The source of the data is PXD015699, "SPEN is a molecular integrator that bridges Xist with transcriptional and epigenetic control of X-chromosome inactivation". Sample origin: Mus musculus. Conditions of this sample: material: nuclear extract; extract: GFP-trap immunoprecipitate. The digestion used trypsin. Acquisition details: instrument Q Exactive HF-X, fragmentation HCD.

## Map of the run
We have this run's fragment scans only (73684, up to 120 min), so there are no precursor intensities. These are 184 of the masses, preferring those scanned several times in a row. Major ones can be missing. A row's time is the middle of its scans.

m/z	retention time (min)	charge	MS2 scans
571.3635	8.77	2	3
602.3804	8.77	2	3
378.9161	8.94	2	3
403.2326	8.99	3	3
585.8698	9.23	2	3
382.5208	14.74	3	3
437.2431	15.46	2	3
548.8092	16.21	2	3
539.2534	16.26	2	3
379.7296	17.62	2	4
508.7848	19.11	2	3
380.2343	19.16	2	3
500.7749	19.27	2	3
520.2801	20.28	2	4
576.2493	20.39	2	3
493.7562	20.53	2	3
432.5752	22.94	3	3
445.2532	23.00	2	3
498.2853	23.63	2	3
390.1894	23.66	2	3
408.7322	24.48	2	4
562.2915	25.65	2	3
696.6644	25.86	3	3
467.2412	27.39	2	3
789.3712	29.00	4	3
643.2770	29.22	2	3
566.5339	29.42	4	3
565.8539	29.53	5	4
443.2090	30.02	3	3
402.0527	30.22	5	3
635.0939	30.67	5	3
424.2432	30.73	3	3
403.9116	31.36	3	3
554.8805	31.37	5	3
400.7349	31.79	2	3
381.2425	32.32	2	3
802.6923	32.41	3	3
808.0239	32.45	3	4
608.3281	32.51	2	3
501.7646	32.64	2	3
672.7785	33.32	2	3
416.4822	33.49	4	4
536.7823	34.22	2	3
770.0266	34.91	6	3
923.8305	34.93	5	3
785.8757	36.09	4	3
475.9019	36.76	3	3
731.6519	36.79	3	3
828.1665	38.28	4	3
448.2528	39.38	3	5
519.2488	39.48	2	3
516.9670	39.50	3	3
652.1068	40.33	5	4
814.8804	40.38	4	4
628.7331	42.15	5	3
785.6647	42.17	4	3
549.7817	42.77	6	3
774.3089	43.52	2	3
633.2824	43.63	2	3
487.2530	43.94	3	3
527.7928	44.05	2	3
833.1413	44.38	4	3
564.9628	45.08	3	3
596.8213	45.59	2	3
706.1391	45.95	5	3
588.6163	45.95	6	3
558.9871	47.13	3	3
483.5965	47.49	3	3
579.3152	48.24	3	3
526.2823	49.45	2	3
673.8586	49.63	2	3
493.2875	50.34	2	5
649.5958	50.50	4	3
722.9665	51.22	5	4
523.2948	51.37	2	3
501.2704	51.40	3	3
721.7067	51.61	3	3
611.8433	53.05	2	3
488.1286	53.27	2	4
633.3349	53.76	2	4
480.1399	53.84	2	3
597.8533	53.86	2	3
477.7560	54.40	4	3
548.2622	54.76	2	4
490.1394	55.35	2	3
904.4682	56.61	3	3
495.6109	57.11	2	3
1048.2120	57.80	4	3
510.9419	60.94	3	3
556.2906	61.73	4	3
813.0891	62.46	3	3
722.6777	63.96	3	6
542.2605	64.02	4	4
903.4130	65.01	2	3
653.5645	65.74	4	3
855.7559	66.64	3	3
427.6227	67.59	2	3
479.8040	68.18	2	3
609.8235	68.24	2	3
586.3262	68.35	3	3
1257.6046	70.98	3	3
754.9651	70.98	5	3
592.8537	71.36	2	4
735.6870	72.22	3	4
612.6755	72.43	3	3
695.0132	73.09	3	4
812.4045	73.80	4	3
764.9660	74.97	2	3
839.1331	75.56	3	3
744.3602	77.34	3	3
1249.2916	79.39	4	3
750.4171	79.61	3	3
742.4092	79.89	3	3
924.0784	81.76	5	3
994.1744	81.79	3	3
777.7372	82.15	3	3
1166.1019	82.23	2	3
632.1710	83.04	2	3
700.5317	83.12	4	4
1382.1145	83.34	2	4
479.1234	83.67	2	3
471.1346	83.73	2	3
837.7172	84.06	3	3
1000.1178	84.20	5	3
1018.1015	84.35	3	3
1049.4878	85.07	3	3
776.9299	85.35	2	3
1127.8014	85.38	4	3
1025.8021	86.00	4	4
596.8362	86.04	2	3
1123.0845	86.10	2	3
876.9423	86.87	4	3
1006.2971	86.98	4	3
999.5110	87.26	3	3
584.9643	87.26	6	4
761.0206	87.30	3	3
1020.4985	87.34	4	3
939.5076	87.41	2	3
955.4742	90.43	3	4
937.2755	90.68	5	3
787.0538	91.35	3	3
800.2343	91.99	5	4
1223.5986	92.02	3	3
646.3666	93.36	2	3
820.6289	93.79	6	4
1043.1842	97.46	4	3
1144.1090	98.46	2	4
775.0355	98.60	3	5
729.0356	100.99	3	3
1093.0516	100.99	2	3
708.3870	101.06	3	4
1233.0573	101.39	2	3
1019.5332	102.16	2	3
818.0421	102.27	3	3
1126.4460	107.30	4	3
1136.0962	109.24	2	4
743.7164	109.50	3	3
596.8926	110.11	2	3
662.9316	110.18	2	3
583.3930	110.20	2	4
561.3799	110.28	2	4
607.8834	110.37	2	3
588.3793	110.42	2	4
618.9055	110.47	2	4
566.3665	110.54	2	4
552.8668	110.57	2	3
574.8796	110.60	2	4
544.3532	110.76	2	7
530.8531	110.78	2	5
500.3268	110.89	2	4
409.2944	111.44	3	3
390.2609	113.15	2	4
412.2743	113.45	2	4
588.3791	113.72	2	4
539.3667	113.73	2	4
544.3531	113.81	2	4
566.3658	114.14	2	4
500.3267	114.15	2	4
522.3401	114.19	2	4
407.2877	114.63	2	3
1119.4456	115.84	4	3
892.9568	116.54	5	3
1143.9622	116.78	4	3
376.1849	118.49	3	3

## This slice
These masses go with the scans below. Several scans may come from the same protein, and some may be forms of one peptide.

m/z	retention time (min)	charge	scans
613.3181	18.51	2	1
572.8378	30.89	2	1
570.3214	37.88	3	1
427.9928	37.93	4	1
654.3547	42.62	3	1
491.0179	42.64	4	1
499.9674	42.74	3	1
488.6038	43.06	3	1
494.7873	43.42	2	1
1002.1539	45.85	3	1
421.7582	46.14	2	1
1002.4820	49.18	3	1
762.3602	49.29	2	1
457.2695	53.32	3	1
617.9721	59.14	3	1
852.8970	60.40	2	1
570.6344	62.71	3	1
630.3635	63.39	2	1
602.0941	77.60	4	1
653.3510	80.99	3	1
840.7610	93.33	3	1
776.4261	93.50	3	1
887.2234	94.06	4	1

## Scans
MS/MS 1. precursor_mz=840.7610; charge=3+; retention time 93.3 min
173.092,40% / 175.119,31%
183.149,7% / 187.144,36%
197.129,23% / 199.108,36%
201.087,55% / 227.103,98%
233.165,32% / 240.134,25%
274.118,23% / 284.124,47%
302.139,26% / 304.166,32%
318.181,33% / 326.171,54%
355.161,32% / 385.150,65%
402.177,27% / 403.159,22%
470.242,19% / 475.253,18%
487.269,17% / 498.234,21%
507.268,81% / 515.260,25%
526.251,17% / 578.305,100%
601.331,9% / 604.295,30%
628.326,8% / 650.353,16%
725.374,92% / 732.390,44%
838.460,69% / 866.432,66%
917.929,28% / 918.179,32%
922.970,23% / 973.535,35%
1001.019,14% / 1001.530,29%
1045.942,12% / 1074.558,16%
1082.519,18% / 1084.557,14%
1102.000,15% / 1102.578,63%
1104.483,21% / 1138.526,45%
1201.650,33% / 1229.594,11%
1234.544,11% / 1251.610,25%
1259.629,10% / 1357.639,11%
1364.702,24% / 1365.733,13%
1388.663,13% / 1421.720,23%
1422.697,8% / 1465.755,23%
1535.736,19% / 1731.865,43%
Match: AETAFGVLPVFEEETHIFQKDI
ID confidence: confident
Assignments:
173.092,40% "a2" / 175.119,31% "none"
183.149,7% "none" / 187.144,36% "none"
197.129,23% "none" / 199.108,36% "none"
201.087,55% "b2" / 227.103,98% "none"
233.165,32% "none" / 240.134,25% "none"
274.118,23% "none" / 284.124,47% "b3-H2O"
302.139,26% "b3" / 304.166,32% "int(FGV)"
318.181,33% "none" / 326.171,54% "none"
355.161,32% "b4-H2O" / 385.150,65% "none"
402.177,27% "none" / 403.159,22% "none"
470.242,19% "none" / 475.253,18% "none"
487.269,17% "none" / 498.234,21% "none"
507.268,81% "none" / 515.260,25% "none"
526.251,17% "none" / 578.305,100% "none"
601.331,9% "none" / 604.295,30% "none"
628.326,8% "none" / 650.353,16% "y5"
725.374,92% "none" / 732.390,44% "none"
838.460,69% "none" / 866.432,66% "y14²⁺"
917.929,28% "none" / 918.179,32% "none"
922.970,23% "y15²⁺" / 973.535,35% "none"
1001.019,14% "y17²⁺" / 1001.530,29% "y8"
1045.942,12% "none" / 1074.558,16% "y18²⁺"
1082.519,18% "none" / 1084.557,14% "none"
1102.000,15% "none" / 1102.578,63% "none"
1104.483,21% "none" / 1138.526,45% "none"
1201.650,33% "none" / 1229.594,11% "none"
1234.544,11% "none" / 1251.610,25% "none"
1259.629,10% "y10" / 1357.639,11% "none"
1364.702,24% "none" / 1365.733,13% "none"
1388.663,13% "y11" / 1421.720,23% "none"
1422.697,8% "none" / 1465.755,23% "none"
1535.736,19% "y12" / 1731.865,43% "y14"

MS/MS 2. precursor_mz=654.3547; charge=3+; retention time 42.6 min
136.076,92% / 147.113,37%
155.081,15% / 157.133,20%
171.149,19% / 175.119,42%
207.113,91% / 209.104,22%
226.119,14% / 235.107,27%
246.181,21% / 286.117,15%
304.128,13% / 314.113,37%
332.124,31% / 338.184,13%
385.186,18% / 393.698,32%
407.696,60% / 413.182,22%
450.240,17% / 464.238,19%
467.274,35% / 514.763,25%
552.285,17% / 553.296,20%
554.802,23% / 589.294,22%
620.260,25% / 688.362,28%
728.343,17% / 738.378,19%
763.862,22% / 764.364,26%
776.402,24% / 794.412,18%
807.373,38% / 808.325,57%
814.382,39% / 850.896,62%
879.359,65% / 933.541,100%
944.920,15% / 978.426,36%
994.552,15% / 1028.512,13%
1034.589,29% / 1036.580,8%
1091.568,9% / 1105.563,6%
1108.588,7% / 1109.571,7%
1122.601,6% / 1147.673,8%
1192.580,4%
Match: AYNKEAHLTPYSLQVVK
ID confidence: fairly confident
Assignments:
136.076,92% "imm(Y)" / 147.113,37% "y1"
155.081,15% "none" / 157.133,20% "none"
171.149,19% "none" / 175.119,42% "none"
207.113,91% "a2" / 209.104,22% "int(AH)"
226.119,14% "none" / 235.107,27% "b2"
246.181,21% "y2" / 286.117,15% "none"
304.128,13% "none" / 314.113,37% "none"
332.124,31% "b3-NH3" / 338.184,13% "none"
385.186,18% "none" / 393.698,32% "none"
407.696,60% "b7²⁺" / 413.182,22% "none"
450.240,17% "none" / 464.238,19% "b8²⁺"
467.274,35% "y8²⁺" / 514.763,25% "b9²⁺"
552.285,17% "none" / 553.296,20% "none"
554.802,23% "none" / 589.294,22% "int(PYSLQ)"
620.260,25% "none" / 688.362,28% "int(PYSLQV)"
728.343,17% "none" / 738.378,19% "none"
763.862,22% "none" / 764.364,26% "none"
776.402,24% "none" / 794.412,18% "none"
807.373,38% "none" / 808.325,57% "none"
814.382,39% "b7" / 850.896,62% "none"
879.359,65% "none" / 933.541,100% "y8"
944.920,15% "none" / 978.426,36% "none"
994.552,15% "none" / 1028.512,13% "b9"
1034.589,29% "y9" / 1036.580,8% "none"
1091.568,9% "none" / 1105.563,6% "none"
1108.588,7% "none" / 1109.571,7% "none"
1122.601,6% "none" / 1147.673,8% "y10"
1192.580,4% "none"

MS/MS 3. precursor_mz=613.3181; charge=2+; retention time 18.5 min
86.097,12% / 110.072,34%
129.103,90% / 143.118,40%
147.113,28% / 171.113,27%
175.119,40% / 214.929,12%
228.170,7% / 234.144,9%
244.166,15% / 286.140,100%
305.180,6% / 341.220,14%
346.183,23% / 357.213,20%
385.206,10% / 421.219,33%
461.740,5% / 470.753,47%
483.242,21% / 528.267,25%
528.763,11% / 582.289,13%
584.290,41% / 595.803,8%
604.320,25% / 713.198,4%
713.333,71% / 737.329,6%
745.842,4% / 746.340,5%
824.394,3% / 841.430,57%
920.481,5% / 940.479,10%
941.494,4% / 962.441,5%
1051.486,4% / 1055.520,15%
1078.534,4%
Match: GLDVKETHGNR
ID confidence: confident
Assignments:
86.097,12% "imm(L/I)" / 110.072,34% "imm(H)"
129.103,90% "none" / 143.118,40% "a2"
147.113,28% "none" / 171.113,27% "b2"
175.119,40% "y1" / 214.929,12% "none"
228.170,7% "int(VK)" / 234.144,9% "none"
244.166,15% "none" / 286.140,100% "b3"
305.180,6% "none" / 341.220,14% "none"
346.183,23% "y3" / 357.213,20% "a4"
385.206,10% "b4" / 421.219,33% "y7²⁺"
461.740,5% "y8-H2O²⁺" / 470.753,47% "y8²⁺"
483.242,21% "y4" / 528.267,25% "y9²⁺"
528.763,11% "none" / 582.289,13% "none"
584.290,41% "y5" / 595.803,8% "none"
604.320,25% "precursor-H2O²⁺" / 713.198,4% "none"
713.333,71% "y6" / 737.329,6% "none"
745.842,4% "none" / 746.340,5% "none"
824.394,3% "y7-NH3" / 841.430,57% "y7"
920.481,5% "none" / 940.479,10% "none"
941.494,4% "none" / 962.441,5% "none"
1051.486,4% "none" / 1055.520,15% "y9"
1078.534,4% "none"

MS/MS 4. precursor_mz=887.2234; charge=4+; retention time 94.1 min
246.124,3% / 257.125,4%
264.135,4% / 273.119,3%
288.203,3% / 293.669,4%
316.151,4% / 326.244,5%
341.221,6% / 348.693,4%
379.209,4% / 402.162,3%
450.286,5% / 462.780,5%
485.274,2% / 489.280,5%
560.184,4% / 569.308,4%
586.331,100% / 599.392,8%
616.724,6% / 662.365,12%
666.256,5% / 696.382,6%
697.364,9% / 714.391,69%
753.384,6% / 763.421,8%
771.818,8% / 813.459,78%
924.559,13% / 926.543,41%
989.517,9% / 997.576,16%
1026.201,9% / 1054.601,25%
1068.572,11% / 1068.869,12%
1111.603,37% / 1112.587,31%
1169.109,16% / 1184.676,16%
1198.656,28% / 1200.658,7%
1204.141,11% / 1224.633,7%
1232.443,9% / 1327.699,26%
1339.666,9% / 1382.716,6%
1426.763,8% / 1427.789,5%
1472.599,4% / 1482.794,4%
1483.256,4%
Match: LVIQQSIDEIAPLKESTDLLDISNFTPDKFR
ID confidence: fairly confident
Assignments:
246.124,3% "none" / 257.125,4% "none"
264.135,4% "none" / 273.119,3% "none"
288.203,3% "none" / 293.669,4% "none"
316.151,4% "none" / 326.244,5% "b3"
341.221,6% "none" / 348.693,4% "none"
379.209,4% "none" / 402.162,3% "none"
450.286,5% "y3" / 462.780,5% "none"
485.274,2% "none" / 489.280,5% "none"
560.184,4% "none" / 569.308,4% "none"
586.331,100% "none" / 599.392,8% "none"
616.724,6% "none" / 662.365,12% "y5"
666.256,5% "none" / 696.382,6% "none"
697.364,9% "none" / 714.391,69% "none"
753.384,6% "none" / 763.421,8% "y6"
771.818,8% "none" / 813.459,78% "none"
924.559,13% "none" / 926.543,41% "none"
989.517,9% "none" / 997.576,16% "none"
1026.201,9% "none" / 1054.601,25% "none"
1068.572,11% "none" / 1068.869,12% "none"
1111.603,37% "none" / 1112.587,31% "none"
1169.109,16% "none" / 1184.676,16% "none"
1198.656,28% "none" / 1200.658,7% "none"
1204.141,11% "y21²⁺" / 1224.633,7% "y10"
1232.443,9% "none" / 1327.699,26% "none"
1339.666,9% "y11" / 1382.716,6% "y24²⁺"
1426.763,8% "none" / 1427.789,5% "none"
1472.599,4% "none" / 1482.794,4% "b27-NH3²⁺"
1483.256,4% "none"

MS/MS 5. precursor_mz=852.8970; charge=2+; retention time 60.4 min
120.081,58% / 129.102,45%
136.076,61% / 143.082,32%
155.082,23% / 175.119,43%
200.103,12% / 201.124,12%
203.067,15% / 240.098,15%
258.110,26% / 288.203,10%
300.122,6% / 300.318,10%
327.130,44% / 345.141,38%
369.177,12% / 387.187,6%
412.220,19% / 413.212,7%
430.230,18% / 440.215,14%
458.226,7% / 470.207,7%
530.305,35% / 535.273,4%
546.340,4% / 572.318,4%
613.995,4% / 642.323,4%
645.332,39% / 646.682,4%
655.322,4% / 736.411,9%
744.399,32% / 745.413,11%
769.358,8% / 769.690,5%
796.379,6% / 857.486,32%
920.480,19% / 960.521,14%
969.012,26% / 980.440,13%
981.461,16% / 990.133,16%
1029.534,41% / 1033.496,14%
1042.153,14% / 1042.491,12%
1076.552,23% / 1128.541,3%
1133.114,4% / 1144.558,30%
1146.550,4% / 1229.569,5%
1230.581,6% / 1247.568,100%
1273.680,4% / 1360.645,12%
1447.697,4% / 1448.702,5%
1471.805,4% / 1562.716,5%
Match: AADSICDGDLVDNQIR
ID confidence: confident
Assignments:
120.081,58% "none" / 129.102,45% "none"
136.076,61% "none" / 143.082,32% "b2"
155.082,23% "none" / 175.119,43% "y1"
200.103,12% "none" / 201.124,12% "int(SI)"
203.067,15% "int(DS)" / 240.098,15% "b3-H2O"
258.110,26% "b3" / 288.203,10% "y2"
300.122,6% "none" / 300.318,10% "none"
327.130,44% "b4-H2O" / 345.141,38% "b4"
369.177,12% "none" / 387.187,6% "int(ADSI)"
412.220,19% "none" / 413.212,7% "none"
430.230,18% "a5" / 440.215,14% "b5-H2O"
458.226,7% "b5" / 470.207,7% "none"
530.305,35% "y4" / 535.273,4% "none"
546.340,4% "none" / 572.318,4% "none"
613.995,4% "none" / 642.323,4% "none"
645.332,39% "y5" / 646.682,4% "none"
655.322,4% "none" / 736.411,9% "none"
744.399,32% "y6" / 745.413,11% "none"
769.358,8% "none" / 769.690,5% "none"
796.379,6% "none" / 857.486,32% "y7"
920.480,19% "none" / 960.521,14% "none"
969.012,26% "none" / 980.440,13% "none"
981.461,16% "none" / 990.133,16% "none"
1029.534,41% "y9" / 1033.496,14% "none"
1042.153,14% "none" / 1042.491,12% "none"
1076.552,23% "none" / 1128.541,3% "none"
1133.114,4% "none" / 1144.558,30% "y10"
1146.550,4% "none" / 1229.569,5% "y11-H2O"
1230.581,6% "y11-H2O isotope" / 1247.568,100% "y11"
1273.680,4% "none" / 1360.645,12% "y12"
1447.697,4% "y13" / 1448.702,5% "y13 isotope"
1471.805,4% "none" / 1562.716,5% "y14"

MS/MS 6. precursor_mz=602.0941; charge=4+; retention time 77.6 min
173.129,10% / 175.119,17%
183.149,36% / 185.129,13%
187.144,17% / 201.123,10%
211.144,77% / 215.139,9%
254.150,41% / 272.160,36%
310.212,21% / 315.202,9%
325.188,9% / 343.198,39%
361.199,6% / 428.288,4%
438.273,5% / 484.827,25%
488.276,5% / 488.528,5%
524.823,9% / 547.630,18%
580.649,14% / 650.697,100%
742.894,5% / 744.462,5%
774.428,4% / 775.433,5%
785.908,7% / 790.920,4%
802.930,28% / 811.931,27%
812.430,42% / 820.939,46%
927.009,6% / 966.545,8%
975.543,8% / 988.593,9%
Match: ASLAIPLVPESEDDRRLAALLR
ID confidence: fairly confident
Assignments:
173.129,10% "int(SL-CO)" / 175.119,17% "y1"
183.149,36% "int(IP-CO)" / 185.129,13% "int(LA)"
187.144,17% "none" / 201.123,10% "int(SL)"
211.144,77% "int(IP)" / 215.139,9% "none"
254.150,41% "b3-H2O" / 272.160,36% "b3"
310.212,21% "int(PLV)" / 315.202,9% "a4"
325.188,9% "b4-H2O" / 343.198,39% "b4"
361.199,6% "none" / 428.288,4% "none"
438.273,5% "b5-H2O" / 484.827,25% "y8²⁺"
488.276,5% "none" / 488.528,5% "none"
524.823,9% "none" / 547.630,18% "y14³⁺"
580.649,14% "y15³⁺" / 650.697,100% "y17³⁺"
742.894,5% "none" / 744.462,5% "none"
774.428,4% "none" / 775.433,5% "none"
785.908,7% "none" / 790.920,4% "none"
802.930,28% "none" / 811.931,27% "y14-H2O²⁺"
812.430,42% "y14-NH3²⁺" / 820.939,46% "y14²⁺"
927.009,6% "y16²⁺" / 966.545,8% "y17-H2O²⁺"
975.543,8% "y17²⁺" / 988.593,9% "none"

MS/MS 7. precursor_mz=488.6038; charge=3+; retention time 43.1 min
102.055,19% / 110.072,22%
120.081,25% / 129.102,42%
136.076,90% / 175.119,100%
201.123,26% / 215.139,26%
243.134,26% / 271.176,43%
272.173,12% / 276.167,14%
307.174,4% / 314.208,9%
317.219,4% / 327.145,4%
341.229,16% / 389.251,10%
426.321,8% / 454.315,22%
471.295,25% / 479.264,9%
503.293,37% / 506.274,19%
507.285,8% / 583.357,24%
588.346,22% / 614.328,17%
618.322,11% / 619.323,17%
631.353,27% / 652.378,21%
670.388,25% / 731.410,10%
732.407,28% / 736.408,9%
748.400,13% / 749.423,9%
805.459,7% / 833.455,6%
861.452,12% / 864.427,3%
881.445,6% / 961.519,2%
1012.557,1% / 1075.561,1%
Match: RALIESYQNLTR
ID confidence: confident
Assignments:
102.055,19% "imm(E)" / 110.072,22% "none"
120.081,25% "none" / 129.102,42% "none"
136.076,90% "imm(Y)" / 175.119,100% "y1"
201.123,26% "none" / 215.139,26% "int(LT)"
243.134,26% "int(IE)" / 271.176,43% "none"
272.173,12% "none" / 276.167,14% "y2"
307.174,4% "y5-H2O²⁺" / 314.208,9% "none"
317.219,4% "none" / 327.145,4% "none"
341.229,16% "b3" / 389.251,10% "y3"
426.321,8% "a4" / 454.315,22% "b4"
471.295,25% "none" / 479.264,9% "none"
503.293,37% "y4" / 506.274,19% "none"
507.285,8% "none" / 583.357,24% "b5"
588.346,22% "none" / 614.328,17% "y5-NH3"
618.322,11% "none" / 619.323,17% "none"
631.353,27% "y5" / 652.378,21% "b6-H2O"
670.388,25% "b6" / 731.410,10% "none"
732.407,28% "precursor²⁺" / 736.408,9% "none"
748.400,13% "none" / 749.423,9% "none"
805.459,7% "a7" / 833.455,6% "b7"
861.452,12% "none" / 864.427,3% "y7-NH3"
881.445,6% "y7" / 961.519,2% "b8"
1012.557,1% "none" / 1075.561,1% "b9"

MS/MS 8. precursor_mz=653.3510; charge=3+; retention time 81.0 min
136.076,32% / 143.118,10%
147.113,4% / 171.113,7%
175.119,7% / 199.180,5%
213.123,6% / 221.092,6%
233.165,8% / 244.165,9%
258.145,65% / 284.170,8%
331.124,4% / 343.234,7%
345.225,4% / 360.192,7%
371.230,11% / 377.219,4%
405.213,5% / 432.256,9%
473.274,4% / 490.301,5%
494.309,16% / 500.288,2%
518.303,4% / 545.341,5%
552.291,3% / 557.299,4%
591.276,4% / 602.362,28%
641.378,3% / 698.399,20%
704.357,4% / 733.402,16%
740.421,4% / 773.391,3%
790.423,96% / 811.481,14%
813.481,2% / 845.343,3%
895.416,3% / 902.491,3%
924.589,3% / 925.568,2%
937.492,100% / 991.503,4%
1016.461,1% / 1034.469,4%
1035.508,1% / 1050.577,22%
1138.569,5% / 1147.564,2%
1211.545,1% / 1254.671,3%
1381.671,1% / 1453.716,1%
Match: YGEQLLSDQLLGFPLHK
ID confidence: confident
Assignments:
136.076,32% "imm(Y)" / 143.118,10% "none"
147.113,4% "y1" / 171.113,7% "none"
175.119,7% "none" / 199.180,5% "none"
213.123,6% "none" / 221.092,6% "b2"
233.165,8% "none" / 244.165,9% "none"
258.145,65% "none" / 284.170,8% "y2"
331.124,4% "int(SDQ)" / 343.234,7% "none"
345.225,4% "none" / 360.192,7% "none"
371.230,11% "none" / 377.219,4% "none"
405.213,5% "none" / 432.256,9% "none"
473.274,4% "none" / 490.301,5% "none"
494.309,16% "y4" / 500.288,2% "none"
518.303,4% "y9-NH3²⁺" / 545.341,5% "none"
552.291,3% "none" / 557.299,4% "none"
591.276,4% "b5" / 602.362,28% "none"
641.378,3% "y5" / 698.399,20% "y6"
704.357,4% "b6" / 733.402,16% "none"
740.421,4% "none" / 773.391,3% "b7-H2O"
790.423,96% "none" / 811.481,14% "y7"
813.481,2% "none" / 845.343,3% "none"
895.416,3% "none" / 902.491,3% "none"
924.589,3% "none" / 925.568,2% "none"
937.492,100% "none" / 991.503,4% "none"
1016.461,1% "b9-H2O" / 1034.469,4% "b9"
1035.508,1% "none" / 1050.577,22% "none"
1138.569,5% "none" / 1147.564,2% "b10"
1211.545,1% "none" / 1254.671,3% "y11"
1381.671,1% "none" / 1453.716,1% "none"
Apparently also in the isolation window: VAYGIDSLFSFYHNVPK, 3+, precursor 653.00. Ions: 171.113 = b2, 244.165 = y2, 343.234 = y3, 991.503 = y8, 1138.569 = y9, 1453.716 = y12

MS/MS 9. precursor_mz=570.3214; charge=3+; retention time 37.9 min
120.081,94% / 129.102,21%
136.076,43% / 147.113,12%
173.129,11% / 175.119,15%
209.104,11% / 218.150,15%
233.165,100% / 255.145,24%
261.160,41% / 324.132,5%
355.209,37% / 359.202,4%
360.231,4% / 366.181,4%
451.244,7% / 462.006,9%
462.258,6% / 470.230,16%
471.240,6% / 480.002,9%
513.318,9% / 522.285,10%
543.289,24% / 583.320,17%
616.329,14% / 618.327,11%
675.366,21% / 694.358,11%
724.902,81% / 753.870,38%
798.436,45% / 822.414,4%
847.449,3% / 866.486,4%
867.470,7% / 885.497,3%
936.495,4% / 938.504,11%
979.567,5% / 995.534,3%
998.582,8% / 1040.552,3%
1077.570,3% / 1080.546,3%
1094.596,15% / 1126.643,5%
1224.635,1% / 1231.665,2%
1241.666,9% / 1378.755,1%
Match: LFVIRGSPQQIDHAK
ID confidence: confident
Assignments:
120.081,94% "imm(F)" / 129.102,21% "y1-H2O"
136.076,43% "none" / 147.113,12% "y1"
173.129,11% "none" / 175.119,15% "none"
209.104,11% "int(HA)" / 218.150,15% "y2"
233.165,100% "a2" / 255.145,24% "none"
261.160,41% "b2" / 324.132,5% "int(DHA)"
355.209,37% "y3" / 359.202,4% "none"
360.231,4% "b3" / 366.181,4% "int(IDH)"
451.244,7% "none" / 462.006,9% "none"
462.258,6% "none" / 470.230,16% "none"
471.240,6% "none" / 480.002,9% "none"
513.318,9% "none" / 522.285,10% "none"
543.289,24% "none" / 583.320,17% "y5"
616.329,14% "none" / 618.327,11% "none"
675.366,21% "y12²⁺" / 694.358,11% "y6-NH3"
724.902,81% "y13²⁺" / 753.870,38% "none"
798.436,45% "y14²⁺" / 822.414,4% "y7-NH3"
847.449,3% "none" / 866.486,4% "none"
867.470,7% "none" / 885.497,3% "none"
936.495,4% "y8" / 938.504,11% "none"
979.567,5% "none" / 995.534,3% "none"
998.582,8% "b9" / 1040.552,3% "none"
1077.570,3% "none" / 1080.546,3% "y10"
1094.596,15% "none" / 1126.643,5% "b10"
1224.635,1% "none" / 1231.665,2% "none"
1241.666,9% "none" / 1378.755,1% "none"

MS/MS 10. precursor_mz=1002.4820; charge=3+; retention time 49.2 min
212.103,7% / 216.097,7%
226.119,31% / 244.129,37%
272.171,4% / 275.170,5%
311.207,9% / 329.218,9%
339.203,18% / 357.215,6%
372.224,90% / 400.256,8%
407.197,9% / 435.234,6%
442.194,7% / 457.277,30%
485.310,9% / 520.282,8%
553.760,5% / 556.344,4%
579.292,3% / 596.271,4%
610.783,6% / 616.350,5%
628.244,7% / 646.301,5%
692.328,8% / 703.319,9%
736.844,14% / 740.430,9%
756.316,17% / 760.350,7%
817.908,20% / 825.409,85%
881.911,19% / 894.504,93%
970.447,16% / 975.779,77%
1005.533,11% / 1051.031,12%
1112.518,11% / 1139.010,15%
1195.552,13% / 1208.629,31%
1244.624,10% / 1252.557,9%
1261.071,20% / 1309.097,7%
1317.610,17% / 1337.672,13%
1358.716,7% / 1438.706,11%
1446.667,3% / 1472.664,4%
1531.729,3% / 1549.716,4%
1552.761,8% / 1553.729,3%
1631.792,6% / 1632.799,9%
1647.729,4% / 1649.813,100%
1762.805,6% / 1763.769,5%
Match: GRGGPPGQFHDNANGGQN(+0.98)GTVQEIMIPAGK
ID confidence: leaning
Close rivals: GRGGPPGQFHDNANGGQNGTVQ(+0.98)EIMIPAGK, doubtful
The site of the modification is ambiguous.
Assignments, assuming the first:
212.103,7% "int(GGP)" / 216.097,7% "none"
226.119,31% "int(PAG)" / 244.129,37% "none"
272.171,4% "none" / 275.170,5% "y3"
311.207,9% "none" / 329.218,9% "none"
339.203,18% "int(IPAG)" / 357.215,6% "none"
372.224,90% "y4" / 400.256,8% "none"
407.197,9% "none" / 435.234,6% "none"
442.194,7% "none" / 457.277,30% "none"
485.310,9% "y5" / 520.282,8% "none"
553.760,5% "b11²⁺" / 556.344,4% "none"
579.292,3% "b7" / 596.271,4% "none"
610.783,6% "b12²⁺" / 616.350,5% "y6"
628.244,7% "none" / 646.301,5% "b13²⁺"
692.328,8% "none" / 703.319,9% "b14²⁺"
736.844,14% "none" / 740.430,9% "none"
756.316,17% "none" / 760.350,7% "b16²⁺"
817.908,20% "none" / 825.409,85% "none"
881.911,19% "none" / 894.504,93% "none"
970.447,16% "none" / 975.779,77% "none"
1005.533,11% "none" / 1051.031,12% "none"
1112.518,11% "none" / 1139.010,15% "b23²⁺"
1195.552,13% "b24²⁺" / 1208.629,31% "none"
1244.624,10% "none" / 1252.557,9% "b25-NH3²⁺"
1261.071,20% "b25²⁺" / 1309.097,7% "b26-NH3²⁺"
1317.610,17% "b26²⁺" / 1337.672,13% "none"
1358.716,7% "y13" / 1438.706,11% "none"
1446.667,3% "none" / 1472.664,4% "none"
1531.729,3% "none" / 1549.716,4% "none"
1552.761,8% "none" / 1553.729,3% "none"
1631.792,6% "none" / 1632.799,9% "none"
1647.729,4% "b17" / 1649.813,100% "none"
1762.805,6% "none" / 1763.769,5% "none"

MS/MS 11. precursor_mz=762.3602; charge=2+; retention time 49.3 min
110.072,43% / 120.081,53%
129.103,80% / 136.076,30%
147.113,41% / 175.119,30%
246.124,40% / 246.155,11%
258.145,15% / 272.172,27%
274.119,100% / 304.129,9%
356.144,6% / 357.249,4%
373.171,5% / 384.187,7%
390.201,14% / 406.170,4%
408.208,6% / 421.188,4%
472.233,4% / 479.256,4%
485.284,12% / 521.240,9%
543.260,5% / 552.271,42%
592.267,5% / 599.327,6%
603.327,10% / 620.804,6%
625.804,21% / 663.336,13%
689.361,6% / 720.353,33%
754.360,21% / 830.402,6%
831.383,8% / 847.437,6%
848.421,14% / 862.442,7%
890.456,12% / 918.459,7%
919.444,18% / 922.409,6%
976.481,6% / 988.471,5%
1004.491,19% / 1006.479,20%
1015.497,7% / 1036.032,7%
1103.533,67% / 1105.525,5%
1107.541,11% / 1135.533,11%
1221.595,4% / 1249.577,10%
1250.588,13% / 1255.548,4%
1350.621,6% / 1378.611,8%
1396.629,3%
Match: SWFPSAQGPSASSSK
ID confidence: confident
Assignments:
110.072,43% "none" / 120.081,53% "imm(F)"
129.103,80% "y1-H2O" / 136.076,30% "none"
147.113,41% "y1" / 175.119,30% "none"
246.124,40% "a2" / 246.155,11% "none"
258.145,15% "none" / 272.172,27% "none"
274.119,100% "b2" / 304.129,9% "none"
356.144,6% "none" / 357.249,4% "none"
373.171,5% "none" / 384.187,7% "int(PSAQ)"
390.201,14% "y4-H2O" / 406.170,4% "none"
408.208,6% "y4" / 421.188,4% "b3"
472.233,4% "none" / 479.256,4% "none"
485.284,12% "none" / 521.240,9% "none"
543.260,5% "y12-H2O²⁺" / 552.271,42% "y12²⁺"
592.267,5% "none" / 599.327,6% "none"
603.327,10% "none" / 620.804,6% "none"
625.804,21% "y13²⁺" / 663.336,13% "y7"
689.361,6% "none" / 720.353,33% "y8"
754.360,21% "none" / 830.402,6% "y9-H2O"
831.383,8% "y9-NH3" / 847.437,6% "none"
848.421,14% "none" / 862.442,7% "none"
890.456,12% "none" / 918.459,7% "none"
919.444,18% "y10" / 922.409,6% "none"
976.481,6% "none" / 988.471,5% "y11-H2O"
1004.491,19% "none" / 1006.479,20% "y11"
1015.497,7% "none" / 1036.032,7% "none"
1103.533,67% "y12" / 1105.525,5% "none"
1107.541,11% "none" / 1135.533,11% "none"
1221.595,4% "none" / 1249.577,10% "none"
1250.588,13% "none" / 1255.548,4% "none"
1350.621,6% "none" / 1378.611,8% "none"
1396.629,3% "none"

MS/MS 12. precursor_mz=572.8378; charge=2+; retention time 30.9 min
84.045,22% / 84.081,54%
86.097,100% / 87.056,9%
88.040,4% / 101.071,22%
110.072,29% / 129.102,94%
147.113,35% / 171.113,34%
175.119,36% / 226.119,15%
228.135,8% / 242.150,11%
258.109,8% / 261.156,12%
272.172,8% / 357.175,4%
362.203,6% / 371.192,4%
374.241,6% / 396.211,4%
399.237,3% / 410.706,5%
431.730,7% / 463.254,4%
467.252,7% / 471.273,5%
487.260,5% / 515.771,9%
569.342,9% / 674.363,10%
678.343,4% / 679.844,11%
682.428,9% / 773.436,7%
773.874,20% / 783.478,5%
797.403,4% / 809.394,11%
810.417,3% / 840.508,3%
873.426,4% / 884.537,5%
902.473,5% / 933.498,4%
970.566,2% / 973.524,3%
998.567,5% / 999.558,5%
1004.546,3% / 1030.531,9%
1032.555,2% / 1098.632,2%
Match: REIGILTTNK
ID confidence: confident
Assignments:
84.045,22% "imm(E-H2O)" / 84.081,54% "imm(K-NH3)"
86.097,100% "imm(L/I)" / 87.056,9% "imm(N)"
88.040,4% "none" / 101.071,22% "none"
110.072,29% "none" / 129.102,94% "y1-H2O"
147.113,35% "y1" / 171.113,34% "none"
175.119,36% "none" / 226.119,15% "none"
228.135,8% "none" / 242.150,11% "none"
258.109,8% "none" / 261.156,12% "y2"
272.172,8% "none" / 357.175,4% "none"
362.203,6% "y3" / 371.192,4% "none"
374.241,6% "none" / 396.211,4% "none"
399.237,3% "b3" / 410.706,5% "none"
431.730,7% "none" / 463.254,4% "y4"
467.252,7% "none" / 471.273,5% "none"
487.260,5% "none" / 515.771,9% "none"
569.342,9% "b5" / 674.363,10% "none"
678.343,4% "none" / 679.844,11% "none"
682.428,9% "b6" / 773.436,7% "none"
773.874,20% "none" / 783.478,5% "b7"
797.403,4% "none" / 809.394,11% "none"
810.417,3% "none" / 840.508,3% "none"
873.426,4% "none" / 884.537,5% "b8"
902.473,5% "none" / 933.498,4% "none"
970.566,2% "y9-H2O" / 973.524,3% "none"
998.567,5% "b9" / 999.558,5% "none"
1004.546,3% "none" / 1030.531,9% "none"
1032.555,2% "none" / 1098.632,2% "none"

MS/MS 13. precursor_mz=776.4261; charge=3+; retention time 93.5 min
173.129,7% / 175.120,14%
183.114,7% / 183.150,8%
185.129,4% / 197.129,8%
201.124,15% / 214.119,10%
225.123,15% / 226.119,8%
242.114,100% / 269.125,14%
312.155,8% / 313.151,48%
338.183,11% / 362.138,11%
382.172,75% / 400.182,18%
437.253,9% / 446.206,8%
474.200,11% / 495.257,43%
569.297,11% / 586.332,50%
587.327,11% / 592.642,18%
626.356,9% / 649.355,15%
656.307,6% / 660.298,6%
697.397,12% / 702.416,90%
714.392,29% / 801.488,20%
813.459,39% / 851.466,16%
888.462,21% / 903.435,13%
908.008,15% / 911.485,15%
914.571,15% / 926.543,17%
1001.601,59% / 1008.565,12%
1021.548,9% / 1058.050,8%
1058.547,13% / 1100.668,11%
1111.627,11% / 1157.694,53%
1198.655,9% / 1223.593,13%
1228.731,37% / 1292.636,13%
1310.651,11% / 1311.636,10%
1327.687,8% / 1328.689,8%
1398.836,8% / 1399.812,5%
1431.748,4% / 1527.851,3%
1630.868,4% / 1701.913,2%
Match: (+42.01)-AQASLLACEGLAGVSLVPTAASKK
ID confidence: confident
Assignments:
173.129,7% "int(SL-CO)" / 175.120,14% "none"
183.114,7% "int(SL-H2O)" / 183.150,8% "none"
185.129,4% "int(LA)" / 197.129,8% "int(VP)"
201.124,15% "int(SL)" / 214.119,10% "a2"
225.123,15% "none" / 226.119,8% "none"
242.114,100% "b2" / 269.125,14% "none"
312.155,8% "none" / 313.151,48% "b3"
338.183,11% "none" / 362.138,11% "none"
382.172,75% "b4-H2O" / 400.182,18% "b4"
437.253,9% "none" / 446.206,8% "none"
474.200,11% "none" / 495.257,43% "b5-H2O"
569.297,11% "none" / 586.332,50% "none"
587.327,11% "none" / 592.642,18% "none"
626.356,9% "b6" / 649.355,15% "none"
656.307,6% "none" / 660.298,6% "none"
697.397,12% "b7" / 702.416,90% "y7"
714.392,29% "none" / 801.488,20% "y8"
813.459,39% "none" / 851.466,16% "y18²⁺"
888.462,21% "none" / 903.435,13% "none"
908.008,15% "y19²⁺" / 911.485,15% "none"
914.571,15% "y9" / 926.543,17% "none"
1001.601,59% "y10" / 1008.565,12% "none"
1021.548,9% "none" / 1058.050,8% "none"
1058.547,13% "none" / 1100.668,11% "y11"
1111.627,11% "none" / 1157.694,53% "y12"
1198.655,9% "none" / 1223.593,13% "none"
1228.731,37% "y13" / 1292.636,13% "none"
1310.651,11% "none" / 1311.636,10% "none"
1327.687,8% "none" / 1328.689,8% "none"
1398.836,8% "y15" / 1399.812,5% "none"
1431.748,4% "none" / 1527.851,3% "none"
1630.868,4% "none" / 1701.913,2% "y18"

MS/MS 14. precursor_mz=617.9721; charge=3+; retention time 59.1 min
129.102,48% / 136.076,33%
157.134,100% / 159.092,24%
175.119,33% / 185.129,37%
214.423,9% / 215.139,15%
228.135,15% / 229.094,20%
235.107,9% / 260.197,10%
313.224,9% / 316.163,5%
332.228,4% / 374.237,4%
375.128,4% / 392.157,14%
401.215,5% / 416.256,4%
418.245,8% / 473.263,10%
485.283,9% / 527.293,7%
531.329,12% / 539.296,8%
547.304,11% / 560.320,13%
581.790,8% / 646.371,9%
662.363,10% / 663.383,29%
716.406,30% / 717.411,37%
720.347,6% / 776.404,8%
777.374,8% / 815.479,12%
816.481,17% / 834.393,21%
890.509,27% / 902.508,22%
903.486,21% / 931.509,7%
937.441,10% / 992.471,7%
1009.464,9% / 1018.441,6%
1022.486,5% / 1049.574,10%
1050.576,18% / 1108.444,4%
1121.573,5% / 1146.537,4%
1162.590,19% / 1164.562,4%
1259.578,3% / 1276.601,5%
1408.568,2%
Match: AINNYNPKDFDWNLK
ID confidence: confident
Assignments:
129.102,48% "y1-H2O" / 136.076,33% "imm(Y)"
157.134,100% "a2" / 159.092,24% "imm(W)"
175.119,33% "none" / 185.129,37% "b2"
214.423,9% "none" / 215.139,15% "none"
228.135,15% "none" / 229.094,20% "none"
235.107,9% "none" / 260.197,10% "y2"
313.224,9% "none" / 316.163,5% "none"
332.228,4% "none" / 374.237,4% "y3"
375.128,4% "none" / 392.157,14% "int(NNY)"
401.215,5% "none" / 416.256,4% "none"
418.245,8% "none" / 473.263,10% "none"
485.283,9% "none" / 527.293,7% "none"
531.329,12% "none" / 539.296,8% "none"
547.304,11% "none" / 560.320,13% "y4"
581.790,8% "none" / 646.371,9% "none"
662.363,10% "none" / 663.383,29% "none"
716.406,30% "none" / 717.411,37% "none"
720.347,6% "y11²⁺" / 776.404,8% "none"
777.374,8% "y12²⁺" / 815.479,12% "none"
816.481,17% "none" / 834.393,21% "y13²⁺"
890.509,27% "none" / 902.508,22% "none"
903.486,21% "none" / 931.509,7% "none"
937.441,10% "y7" / 992.471,7% "none"
1009.464,9% "none" / 1018.441,6% "none"
1022.486,5% "none" / 1049.574,10% "none"
1050.576,18% "none" / 1108.444,4% "none"
1121.573,5% "none" / 1146.537,4% "none"
1162.590,19% "y9" / 1164.562,4% "none"
1259.578,3% "none" / 1276.601,5% "none"
1408.568,2% "none"

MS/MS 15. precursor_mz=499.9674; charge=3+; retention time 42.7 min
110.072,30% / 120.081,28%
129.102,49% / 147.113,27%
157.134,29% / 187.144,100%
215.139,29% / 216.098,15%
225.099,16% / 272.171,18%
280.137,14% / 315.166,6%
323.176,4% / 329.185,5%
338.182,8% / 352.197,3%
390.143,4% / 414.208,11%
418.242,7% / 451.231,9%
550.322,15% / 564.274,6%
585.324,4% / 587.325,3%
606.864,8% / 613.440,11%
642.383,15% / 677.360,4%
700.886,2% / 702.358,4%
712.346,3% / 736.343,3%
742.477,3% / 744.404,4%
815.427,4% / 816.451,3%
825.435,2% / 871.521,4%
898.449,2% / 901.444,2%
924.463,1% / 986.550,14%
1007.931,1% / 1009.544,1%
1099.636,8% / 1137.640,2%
Match: TLALLDEEPKIKK
ID confidence: confident
Assignments:
110.072,30% "none" / 120.081,28% "none"
129.102,49% "y1-H2O" / 147.113,27% "y1"
157.134,29% "none" / 187.144,100% "a2"
215.139,29% "b2" / 216.098,15% "none"
225.099,16% "none" / 272.171,18% "none"
280.137,14% "none" / 315.166,6% "none"
323.176,4% "none" / 329.185,5% "none"
338.182,8% "none" / 352.197,3% "none"
390.143,4% "none" / 414.208,11% "none"
418.242,7% "none" / 451.231,9% "none"
550.322,15% "y9²⁺" / 564.274,6% "none"
585.324,4% "none" / 587.325,3% "none"
606.864,8% "y10²⁺" / 613.440,11% "y5"
642.383,15% "y11²⁺" / 677.360,4% "none"
700.886,2% "none" / 702.358,4% "none"
712.346,3% "none" / 736.343,3% "none"
742.477,3% "y6" / 744.404,4% "none"
815.427,4% "none" / 816.451,3% "none"
825.435,2% "none" / 871.521,4% "y7"
898.449,2% "none" / 901.444,2% "none"
924.463,1% "none" / 986.550,14% "y8"
1007.931,1% "none" / 1009.544,1% "none"
1099.636,8% "y9" / 1137.640,2% "none"

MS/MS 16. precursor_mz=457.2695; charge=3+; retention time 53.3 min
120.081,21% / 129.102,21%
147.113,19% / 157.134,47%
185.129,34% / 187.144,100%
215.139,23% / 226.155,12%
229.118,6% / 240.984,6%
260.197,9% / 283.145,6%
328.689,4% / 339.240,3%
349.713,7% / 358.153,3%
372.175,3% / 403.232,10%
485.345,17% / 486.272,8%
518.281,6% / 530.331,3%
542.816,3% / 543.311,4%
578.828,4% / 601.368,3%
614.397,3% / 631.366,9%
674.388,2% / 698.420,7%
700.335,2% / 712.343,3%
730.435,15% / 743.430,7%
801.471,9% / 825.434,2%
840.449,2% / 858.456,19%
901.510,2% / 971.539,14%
Against scan 15, the neutral mass is about 128.09 Da lighter. Shared peaks include that scan's b2 and y1. Moved by the same mass, divided by the ion's charge: scan 15's y5 to 485.345 (y4 here), y7 to 743.430 (y6 here), y8 to 858.456 (y7 here), y9 to 971.539 (y8 here), y9²⁺ to 486.272 (y8²⁺ here).
Match: TLALLDEEPKIK
ID confidence: confident
Assignments:
120.081,21% "none" / 129.102,21% "y1-H2O"
147.113,19% "y1" / 157.134,47% "none"
185.129,34% "none" / 187.144,100% "a2"
215.139,23% "b2" / 226.155,12% "int(PK)"
229.118,6% "int(LD)" / 240.984,6% "none"
260.197,9% "y2" / 283.145,6% "none"
328.689,4% "none" / 339.240,3% "int(PKI)"
349.713,7% "none" / 358.153,3% "none"
372.175,3% "none" / 403.232,10% "none"
485.345,17% "y4" / 486.272,8% "y8²⁺"
518.281,6% "none" / 530.331,3% "none"
542.816,3% "y9²⁺" / 543.311,4% "none"
578.828,4% "none" / 601.368,3% "none"
614.397,3% "none" / 631.366,9% "none"
674.388,2% "none" / 698.420,7% "none"
700.335,2% "none" / 712.343,3% "none"
730.435,15% "none" / 743.430,7% "y6"
801.471,9% "none" / 825.434,2% "none"
840.449,2% "y7-H2O" / 858.456,19% "y7"
901.510,2% "none" / 971.539,14% "y8"
Apparently also in the isolation window: LAVLEEIK, 2+, precursor 457.78. Ions: 185.129 = b2, 518.281 = y4, 631.366 = y5, 730.435 = y6, 801.471 = y7

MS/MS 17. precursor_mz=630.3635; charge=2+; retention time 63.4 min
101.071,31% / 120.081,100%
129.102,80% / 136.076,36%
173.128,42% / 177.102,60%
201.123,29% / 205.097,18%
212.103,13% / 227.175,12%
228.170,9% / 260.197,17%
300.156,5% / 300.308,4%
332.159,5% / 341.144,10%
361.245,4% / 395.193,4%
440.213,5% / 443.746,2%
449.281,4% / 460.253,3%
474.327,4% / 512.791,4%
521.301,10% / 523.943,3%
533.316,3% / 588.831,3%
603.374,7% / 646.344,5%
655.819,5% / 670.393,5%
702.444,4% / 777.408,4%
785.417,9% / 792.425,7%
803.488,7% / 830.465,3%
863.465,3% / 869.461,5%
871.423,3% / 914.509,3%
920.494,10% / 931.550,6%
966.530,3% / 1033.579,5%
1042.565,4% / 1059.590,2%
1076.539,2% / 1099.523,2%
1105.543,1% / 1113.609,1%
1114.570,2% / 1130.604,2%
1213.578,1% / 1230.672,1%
Match: SLQQTVELLTK
ID confidence: fairly confident
Assignments:
101.071,31% "imm(Q)" / 120.081,100% "none"
129.102,80% "y1-H2O" / 136.076,36% "none"
173.128,42% "a2" / 177.102,60% "none"
201.123,29% "b2" / 205.097,18% "none"
212.103,13% "none" / 227.175,12% "none"
228.170,9% "none" / 260.197,17% "none"
300.156,5% "none" / 300.308,4% "none"
332.159,5% "none" / 341.144,10% "none"
361.245,4% "y3" / 395.193,4% "none"
440.213,5% "b4-NH3" / 443.746,2% "none"
449.281,4% "none" / 460.253,3% "none"
474.327,4% "y4" / 512.791,4% "none"
521.301,10% "y9-H2O²⁺" / 523.943,3% "none"
533.316,3% "none" / 588.831,3% "none"
603.374,7% "y5" / 646.344,5% "none"
655.819,5% "none" / 670.393,5% "none"
702.444,4% "y6" / 777.408,4% "none"
785.417,9% "none" / 792.425,7% "none"
803.488,7% "y7" / 830.465,3% "none"
863.465,3% "none" / 869.461,5% "none"
871.423,3% "none" / 914.509,3% "y8-NH3"
920.494,10% "none" / 931.550,6% "y8"
966.530,3% "none" / 1033.579,5% "none"
1042.565,4% "y9-NH3" / 1059.590,2% "y9"
1076.539,2% "none" / 1099.523,2% "none"
1105.543,1% "none" / 1113.609,1% "b10"
1114.570,2% "none" / 1130.604,2% "none"
1213.578,1% "none" / 1230.672,1% "none"

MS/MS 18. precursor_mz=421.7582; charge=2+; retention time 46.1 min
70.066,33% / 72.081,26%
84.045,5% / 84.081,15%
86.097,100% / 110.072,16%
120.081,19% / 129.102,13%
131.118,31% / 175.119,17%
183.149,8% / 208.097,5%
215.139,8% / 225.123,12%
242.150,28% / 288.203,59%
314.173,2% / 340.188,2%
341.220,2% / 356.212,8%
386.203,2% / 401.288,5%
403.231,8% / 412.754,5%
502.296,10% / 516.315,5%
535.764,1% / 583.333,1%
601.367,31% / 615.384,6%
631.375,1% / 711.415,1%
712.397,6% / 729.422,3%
Match: LQVVDLR
ID confidence: confident
Assignments:
70.066,33% "none" / 72.081,26% "imm(V)"
84.045,5% "imm(Q-NH3)" / 84.081,15% "none"
86.097,100% "imm(L/I)" / 110.072,16% "none"
120.081,19% "none" / 129.102,13% "none"
131.118,31% "none" / 175.119,17% "y1"
183.149,8% "none" / 208.097,5% "none"
215.139,8% "none" / 225.123,12% "b2-NH3"
242.150,28% "b2" / 288.203,59% "y2"
314.173,2% "int(VVD)" / 340.188,2% "none"
341.220,2% "b3" / 356.212,8% "y6-H2O²⁺"
386.203,2% "y3-NH3" / 401.288,5% "none"
403.231,8% "y3" / 412.754,5% "precursor-H2O²⁺"
502.296,10% "y4" / 516.315,5% "none"
535.764,1% "none" / 583.333,1% "none"
601.367,31% "y5" / 615.384,6% "none"
631.375,1% "none" / 711.415,1% "y6-H2O"
712.397,6% "y6-NH3" / 729.422,3% "y6"

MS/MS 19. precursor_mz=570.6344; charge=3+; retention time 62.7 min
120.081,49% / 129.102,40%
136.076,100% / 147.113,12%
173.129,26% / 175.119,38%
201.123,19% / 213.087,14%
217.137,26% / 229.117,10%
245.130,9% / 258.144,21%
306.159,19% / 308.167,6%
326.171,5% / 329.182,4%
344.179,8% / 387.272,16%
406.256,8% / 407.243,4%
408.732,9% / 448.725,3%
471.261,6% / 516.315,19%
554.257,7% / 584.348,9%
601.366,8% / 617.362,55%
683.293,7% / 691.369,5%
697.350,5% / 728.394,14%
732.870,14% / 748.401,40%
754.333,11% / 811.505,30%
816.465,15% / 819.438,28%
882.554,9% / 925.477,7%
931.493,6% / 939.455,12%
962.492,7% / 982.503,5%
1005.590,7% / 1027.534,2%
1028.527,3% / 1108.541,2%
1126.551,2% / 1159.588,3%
Match: NKDLIGSYAMTELVR
ID confidence: confident
Assignments:
120.081,49% "none" / 129.102,40% "none"
136.076,100% "imm(Y)" / 147.113,12% "none"
173.129,26% "none" / 175.119,38% "y1"
201.123,19% "int(DL-CO)" / 213.087,14% "none"
217.137,26% "none" / 229.117,10% "int(DL)"
245.130,9% "none" / 258.144,21% "none"
306.159,19% "none" / 308.167,6% "none"
326.171,5% "int(TEL-H2O)" / 329.182,4% "none"
344.179,8% "int(TEL)" / 387.272,16% "y3"
406.256,8% "none" / 407.243,4% "none"
408.732,9% "none" / 448.725,3% "none"
471.261,6% "b4" / 516.315,19% "y4"
554.257,7% "none" / 584.348,9% "none"
601.366,8% "none" / 617.362,55% "y5"
683.293,7% "none" / 691.369,5% "none"
697.350,5% "none" / 728.394,14% "b7"
732.870,14% "none" / 748.401,40% "y6"
754.333,11% "none" / 811.505,30% "none"
816.465,15% "none" / 819.438,28% "y7"
882.554,9% "none" / 925.477,7% "none"
931.493,6% "none" / 939.455,12% "none"
962.492,7% "b9" / 982.503,5% "y8"
1005.590,7% "none" / 1027.534,2% "none"
1028.527,3% "none" / 1108.541,2% "y10-H2O"
1126.551,2% "y10" / 1159.588,3% "none"
Apparently also in the isolation window: TGVAPIIDVVR, 2+, precursor 570.34. Ions: 258.144 = b3, 329.182 = b4, 601.366 = y5, 811.505 = y7

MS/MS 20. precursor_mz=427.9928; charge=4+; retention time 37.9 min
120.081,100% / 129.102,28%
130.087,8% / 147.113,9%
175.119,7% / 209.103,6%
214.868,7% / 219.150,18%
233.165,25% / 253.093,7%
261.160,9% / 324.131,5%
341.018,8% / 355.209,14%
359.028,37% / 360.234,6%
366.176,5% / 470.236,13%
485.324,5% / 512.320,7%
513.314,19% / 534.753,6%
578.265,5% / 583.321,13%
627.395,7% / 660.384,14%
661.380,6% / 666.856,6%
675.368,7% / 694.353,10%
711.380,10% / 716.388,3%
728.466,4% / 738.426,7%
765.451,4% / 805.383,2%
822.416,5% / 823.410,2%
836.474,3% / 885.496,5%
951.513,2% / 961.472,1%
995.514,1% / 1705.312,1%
The same neutral mass as scan 9, at another charge and at about the same time. The peaks in common include that scan's b2, y1, y3, y5 and y12²⁺.
Match: LFVIRGSPQQIDHAK
ID confidence: confident
Assignments:
120.081,100% "imm(F)" / 129.102,28% "y1-H2O"
130.087,8% "y1-NH3" / 147.113,9% "y1"
175.119,7% "none" / 209.103,6% "int(HA)"
214.868,7% "none" / 219.150,18% "none"
233.165,25% "a2" / 253.093,7% "int(DH)"
261.160,9% "b2" / 324.131,5% "int(DHA)"
341.018,8% "none" / 355.209,14% "y3"
359.028,37% "none" / 360.234,6% "none"
366.176,5% "int(IDH)" / 470.236,13% "y4"
485.324,5% "none" / 512.320,7% "none"
513.314,19% "none" / 534.753,6% "none"
578.265,5% "none" / 583.321,13% "y5"
627.395,7% "none" / 660.384,14% "none"
661.380,6% "none" / 666.856,6% "y12-NH3²⁺"
675.368,7% "y12²⁺" / 694.353,10% "y6-NH3"
711.380,10% "y6" / 716.388,3% "y13-NH3²⁺"
728.466,4% "none" / 738.426,7% "none"
765.451,4% "none" / 805.383,2% "none"
822.416,5% "y7-NH3" / 823.410,2% "none"
836.474,3% "none" / 885.496,5% "none"
951.513,2% "none" / 961.472,1% "none"
995.514,1% "none" / 1705.312,1% "none"

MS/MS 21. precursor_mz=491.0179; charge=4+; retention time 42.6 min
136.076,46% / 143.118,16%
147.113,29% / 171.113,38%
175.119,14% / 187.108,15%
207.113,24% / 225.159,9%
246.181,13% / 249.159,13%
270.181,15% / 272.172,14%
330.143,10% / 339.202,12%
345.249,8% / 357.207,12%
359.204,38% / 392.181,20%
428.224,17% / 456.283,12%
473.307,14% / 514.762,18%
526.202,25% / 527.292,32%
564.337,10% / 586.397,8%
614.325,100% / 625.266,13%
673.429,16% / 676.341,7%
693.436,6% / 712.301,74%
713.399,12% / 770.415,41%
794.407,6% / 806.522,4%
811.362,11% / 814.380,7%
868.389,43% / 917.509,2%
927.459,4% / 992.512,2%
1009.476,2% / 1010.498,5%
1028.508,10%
Same neutral mass as scan 2, in a different charge state and at about the same time. The peaks in common include that scan's b7, b9, b9²⁺, y1 and y2.
Match: AYNKEAHLTPYSLQVVK
ID confidence: confident
Assignments:
136.076,46% "imm(Y)" / 143.118,16% "none"
147.113,29% "y1" / 171.113,38% "none"
175.119,14% "none" / 187.108,15% "none"
207.113,24% "a2" / 225.159,9% "none"
246.181,13% "y2" / 249.159,13% "none"
270.181,15% "none" / 272.172,14% "none"
330.143,10% "none" / 339.202,12% "none"
345.249,8% "y3" / 357.207,12% "none"
359.204,38% "none" / 392.181,20% "none"
428.224,17% "none" / 456.283,12% "y4-NH3"
473.307,14% "y4" / 514.762,18% "b9²⁺"
526.202,25% "none" / 527.292,32% "none"
564.337,10% "none" / 586.397,8% "y5"
614.325,100% "none" / 625.266,13% "none"
673.429,16% "y6" / 676.341,7% "none"
693.436,6% "none" / 712.301,74% "none"
713.399,12% "none" / 770.415,41% "none"
794.407,6% "none" / 806.522,4% "none"
811.362,11% "none" / 814.380,7% "b7"
868.389,43% "none" / 917.509,2% "none"
927.459,4% "b8" / 992.512,2% "none"
1009.476,2% "none" / 1010.498,5% "b9-H2O"
1028.508,10% "b9"

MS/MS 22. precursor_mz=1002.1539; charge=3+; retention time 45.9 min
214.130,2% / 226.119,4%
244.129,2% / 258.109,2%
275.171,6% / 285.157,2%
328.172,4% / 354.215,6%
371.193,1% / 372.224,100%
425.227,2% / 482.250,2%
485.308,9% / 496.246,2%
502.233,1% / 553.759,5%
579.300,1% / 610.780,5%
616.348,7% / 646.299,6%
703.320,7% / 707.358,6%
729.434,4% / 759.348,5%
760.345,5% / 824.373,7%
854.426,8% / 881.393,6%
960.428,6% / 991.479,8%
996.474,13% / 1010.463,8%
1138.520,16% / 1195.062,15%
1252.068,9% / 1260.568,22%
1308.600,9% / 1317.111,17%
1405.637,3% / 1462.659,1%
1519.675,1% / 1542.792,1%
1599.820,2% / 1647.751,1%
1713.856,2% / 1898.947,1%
Match: GRGGPPGQFHDNANGGQNGTVQEIMIPAGK
ID confidence: confident
Assignments:
214.130,2% "b2" / 226.119,4% "int(PAG)"
244.129,2% "none" / 258.109,2% "int(QE)"
275.171,6% "y3" / 285.157,2% "none"
328.172,4% "b4" / 354.215,6% "y4-H2O"
371.193,1% "int(QEI)" / 372.224,100% "y4"
425.227,2% "b5" / 482.250,2% "none"
485.308,9% "y5" / 496.246,2% "b10²⁺"
502.233,1% "int(QEIM)" / 553.759,5% "b11²⁺"
579.300,1% "b7" / 610.780,5% "b12²⁺"
616.348,7% "y6" / 646.299,6% "b13²⁺"
703.320,7% "b14²⁺" / 707.358,6% "b8"
729.434,4% "y7" / 759.348,5% "none"
760.345,5% "b16²⁺" / 824.373,7% "b17²⁺"
854.426,8% "b9" / 881.393,6% "b18²⁺"
960.428,6% "b20²⁺" / 991.479,8% "b10"
996.474,13% "precursor-NH3³⁺" / 1010.463,8% "none"
1138.520,16% "b23²⁺" / 1195.062,15% "b24²⁺"
1252.068,9% "b25-NH3²⁺" / 1260.568,22% "b25²⁺"
1308.600,9% "b26-NH3²⁺" / 1317.111,17% "b26²⁺"
1405.637,3% "b14" / 1462.659,1% "b15"
1519.675,1% "b16" / 1542.792,1% "y15"
1599.820,2% "y16" / 1647.751,1% "b17"
1713.856,2% "y17" / 1898.947,1% "y19"

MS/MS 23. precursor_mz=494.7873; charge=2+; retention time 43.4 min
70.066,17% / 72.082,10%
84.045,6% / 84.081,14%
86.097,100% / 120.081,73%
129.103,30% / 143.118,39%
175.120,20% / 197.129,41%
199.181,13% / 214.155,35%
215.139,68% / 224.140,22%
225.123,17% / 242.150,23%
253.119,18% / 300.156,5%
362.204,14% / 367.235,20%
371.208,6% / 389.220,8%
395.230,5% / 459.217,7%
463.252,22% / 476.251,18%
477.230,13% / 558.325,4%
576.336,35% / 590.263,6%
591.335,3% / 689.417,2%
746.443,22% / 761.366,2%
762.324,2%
Match: EIGILTTNK
ID confidence: confident
Assignments:
70.066,17% "none" / 72.082,10% "none"
84.045,6% "imm(E-H2O)" / 84.081,14% "imm(K-NH3)"
86.097,100% "imm(L/I)" / 120.081,73% "none"
129.103,30% "y1-H2O" / 143.118,39% "none"
175.120,20% "none" / 197.129,41% "none"
199.181,13% "none" / 214.155,35% "none"
215.139,68% "a2" / 224.140,22% "none"
225.123,17% "b2-H2O" / 242.150,23% "none"
253.119,18% "none" / 300.156,5% "b3"
362.204,14% "y3" / 367.235,20% "none"
371.208,6% "none" / 389.220,8% "none"
395.230,5% "b4-H2O" / 459.217,7% "none"
463.252,22% "y4" / 476.251,18% "none"
477.230,13% "none" / 558.325,4% "y5-H2O"
576.336,35% "y5" / 590.263,6% "none"
591.335,3% "none" / 689.417,2% "y6"
746.443,22% "y7" / 761.366,2% "none"
762.324,2% "none"

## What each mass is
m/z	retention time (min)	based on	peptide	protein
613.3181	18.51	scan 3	GLDVKETHGNR	Rfc1
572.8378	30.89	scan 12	REIGILTTNK	Abi1 (or a close relative)
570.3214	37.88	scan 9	LFVIRGSPQQIDHAK	Khsrp
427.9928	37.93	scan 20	LFVIRGSPQQIDHAK	Khsrp
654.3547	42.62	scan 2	AYNKEAHLTPYSLQVVK	Rfc1
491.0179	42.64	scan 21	AYNKEAHLTPYSLQVVK	Rfc1
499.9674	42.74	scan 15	TLALLDEEPKIKK	Rfc1
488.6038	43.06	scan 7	RALIESYQNLTR	Abi1
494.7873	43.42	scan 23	EIGILTTNK	Abi1 (or a close relative)
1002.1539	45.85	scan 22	GRGGPPGQFHDNANGGQNGTVQEIMIPAGK	Khsrp
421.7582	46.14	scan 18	LQVVDLR	Pramel30
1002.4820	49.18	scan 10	GRGGPPGQFHDNANGGQN(+0.98)GTVQEIMIPAGK (uncertain)	Khsrp, if the peptide is right
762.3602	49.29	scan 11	SWFPSAQGPSASSSK	Yju2b
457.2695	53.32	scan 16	TLALLDEEPKIK	Rfc1
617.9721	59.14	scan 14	AINNYNPKDFDWNLK	Ythdf3
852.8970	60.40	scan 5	AADSICDGDLVDNQIR	Rfc1
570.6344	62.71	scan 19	NKDLIGSYAMTELVR	Arvcf
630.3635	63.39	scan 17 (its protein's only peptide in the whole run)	SLQQTVELLTK	Med20 (rests on one peptide)
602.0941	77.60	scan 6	ASLAIPLVPESEDDRRLAALLR	Yju2b
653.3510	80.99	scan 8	YGEQLLSDQLLGFPLHK	Nexmif
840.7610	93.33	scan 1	AETAFGVLPVFEEETHIFQKDI	Nexmif
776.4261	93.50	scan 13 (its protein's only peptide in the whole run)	(+42.01)-AQASLLACEGLAGVSLVPTAASKK	Zfp740 (rests on one peptide)
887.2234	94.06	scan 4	LVIQQSIDEIAPLKESTDLLDISNFTPDKFR	Nexmif

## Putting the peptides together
- Scans 1, 4 and 8: 3 peptides of Neurite extension and migration factor (Nexmif, Q5DTT1). These scans cover residues 195-211, 1033-1063 and 1494-1515 of its 1515 residues.
- Scans 2, 3, 5, 15, 16 and 21: 5 peptides of Replication factor C subunit 1 (Rfc1, P35601). These scans cover residues 227-239, 550-560, 895-910 and 1049-1065 of its 1131 residues.
- Scans 6 and 11: 2 peptides of Probable splicing factor YJU2B (Yju2b, Q9D516). These scans cover residues 211-232 and 254-268 of its 385 residues.
- Scans 7, 12 and 23: 3 peptides of Abl interactor 1 (Abi1, Q8CBW3). These scans cover residues 17-28 and 107-116 of its 481 residues. 2 of the peptides could also come from a close relative.
- Scans 9, 20 and 22: 2 peptides of Far upstream element-binding protein 2 (Khsrp, Q3U0V1). These scans cover residues 216-245 and 475-489 of its 748 residues. Scan 10 may belong here too.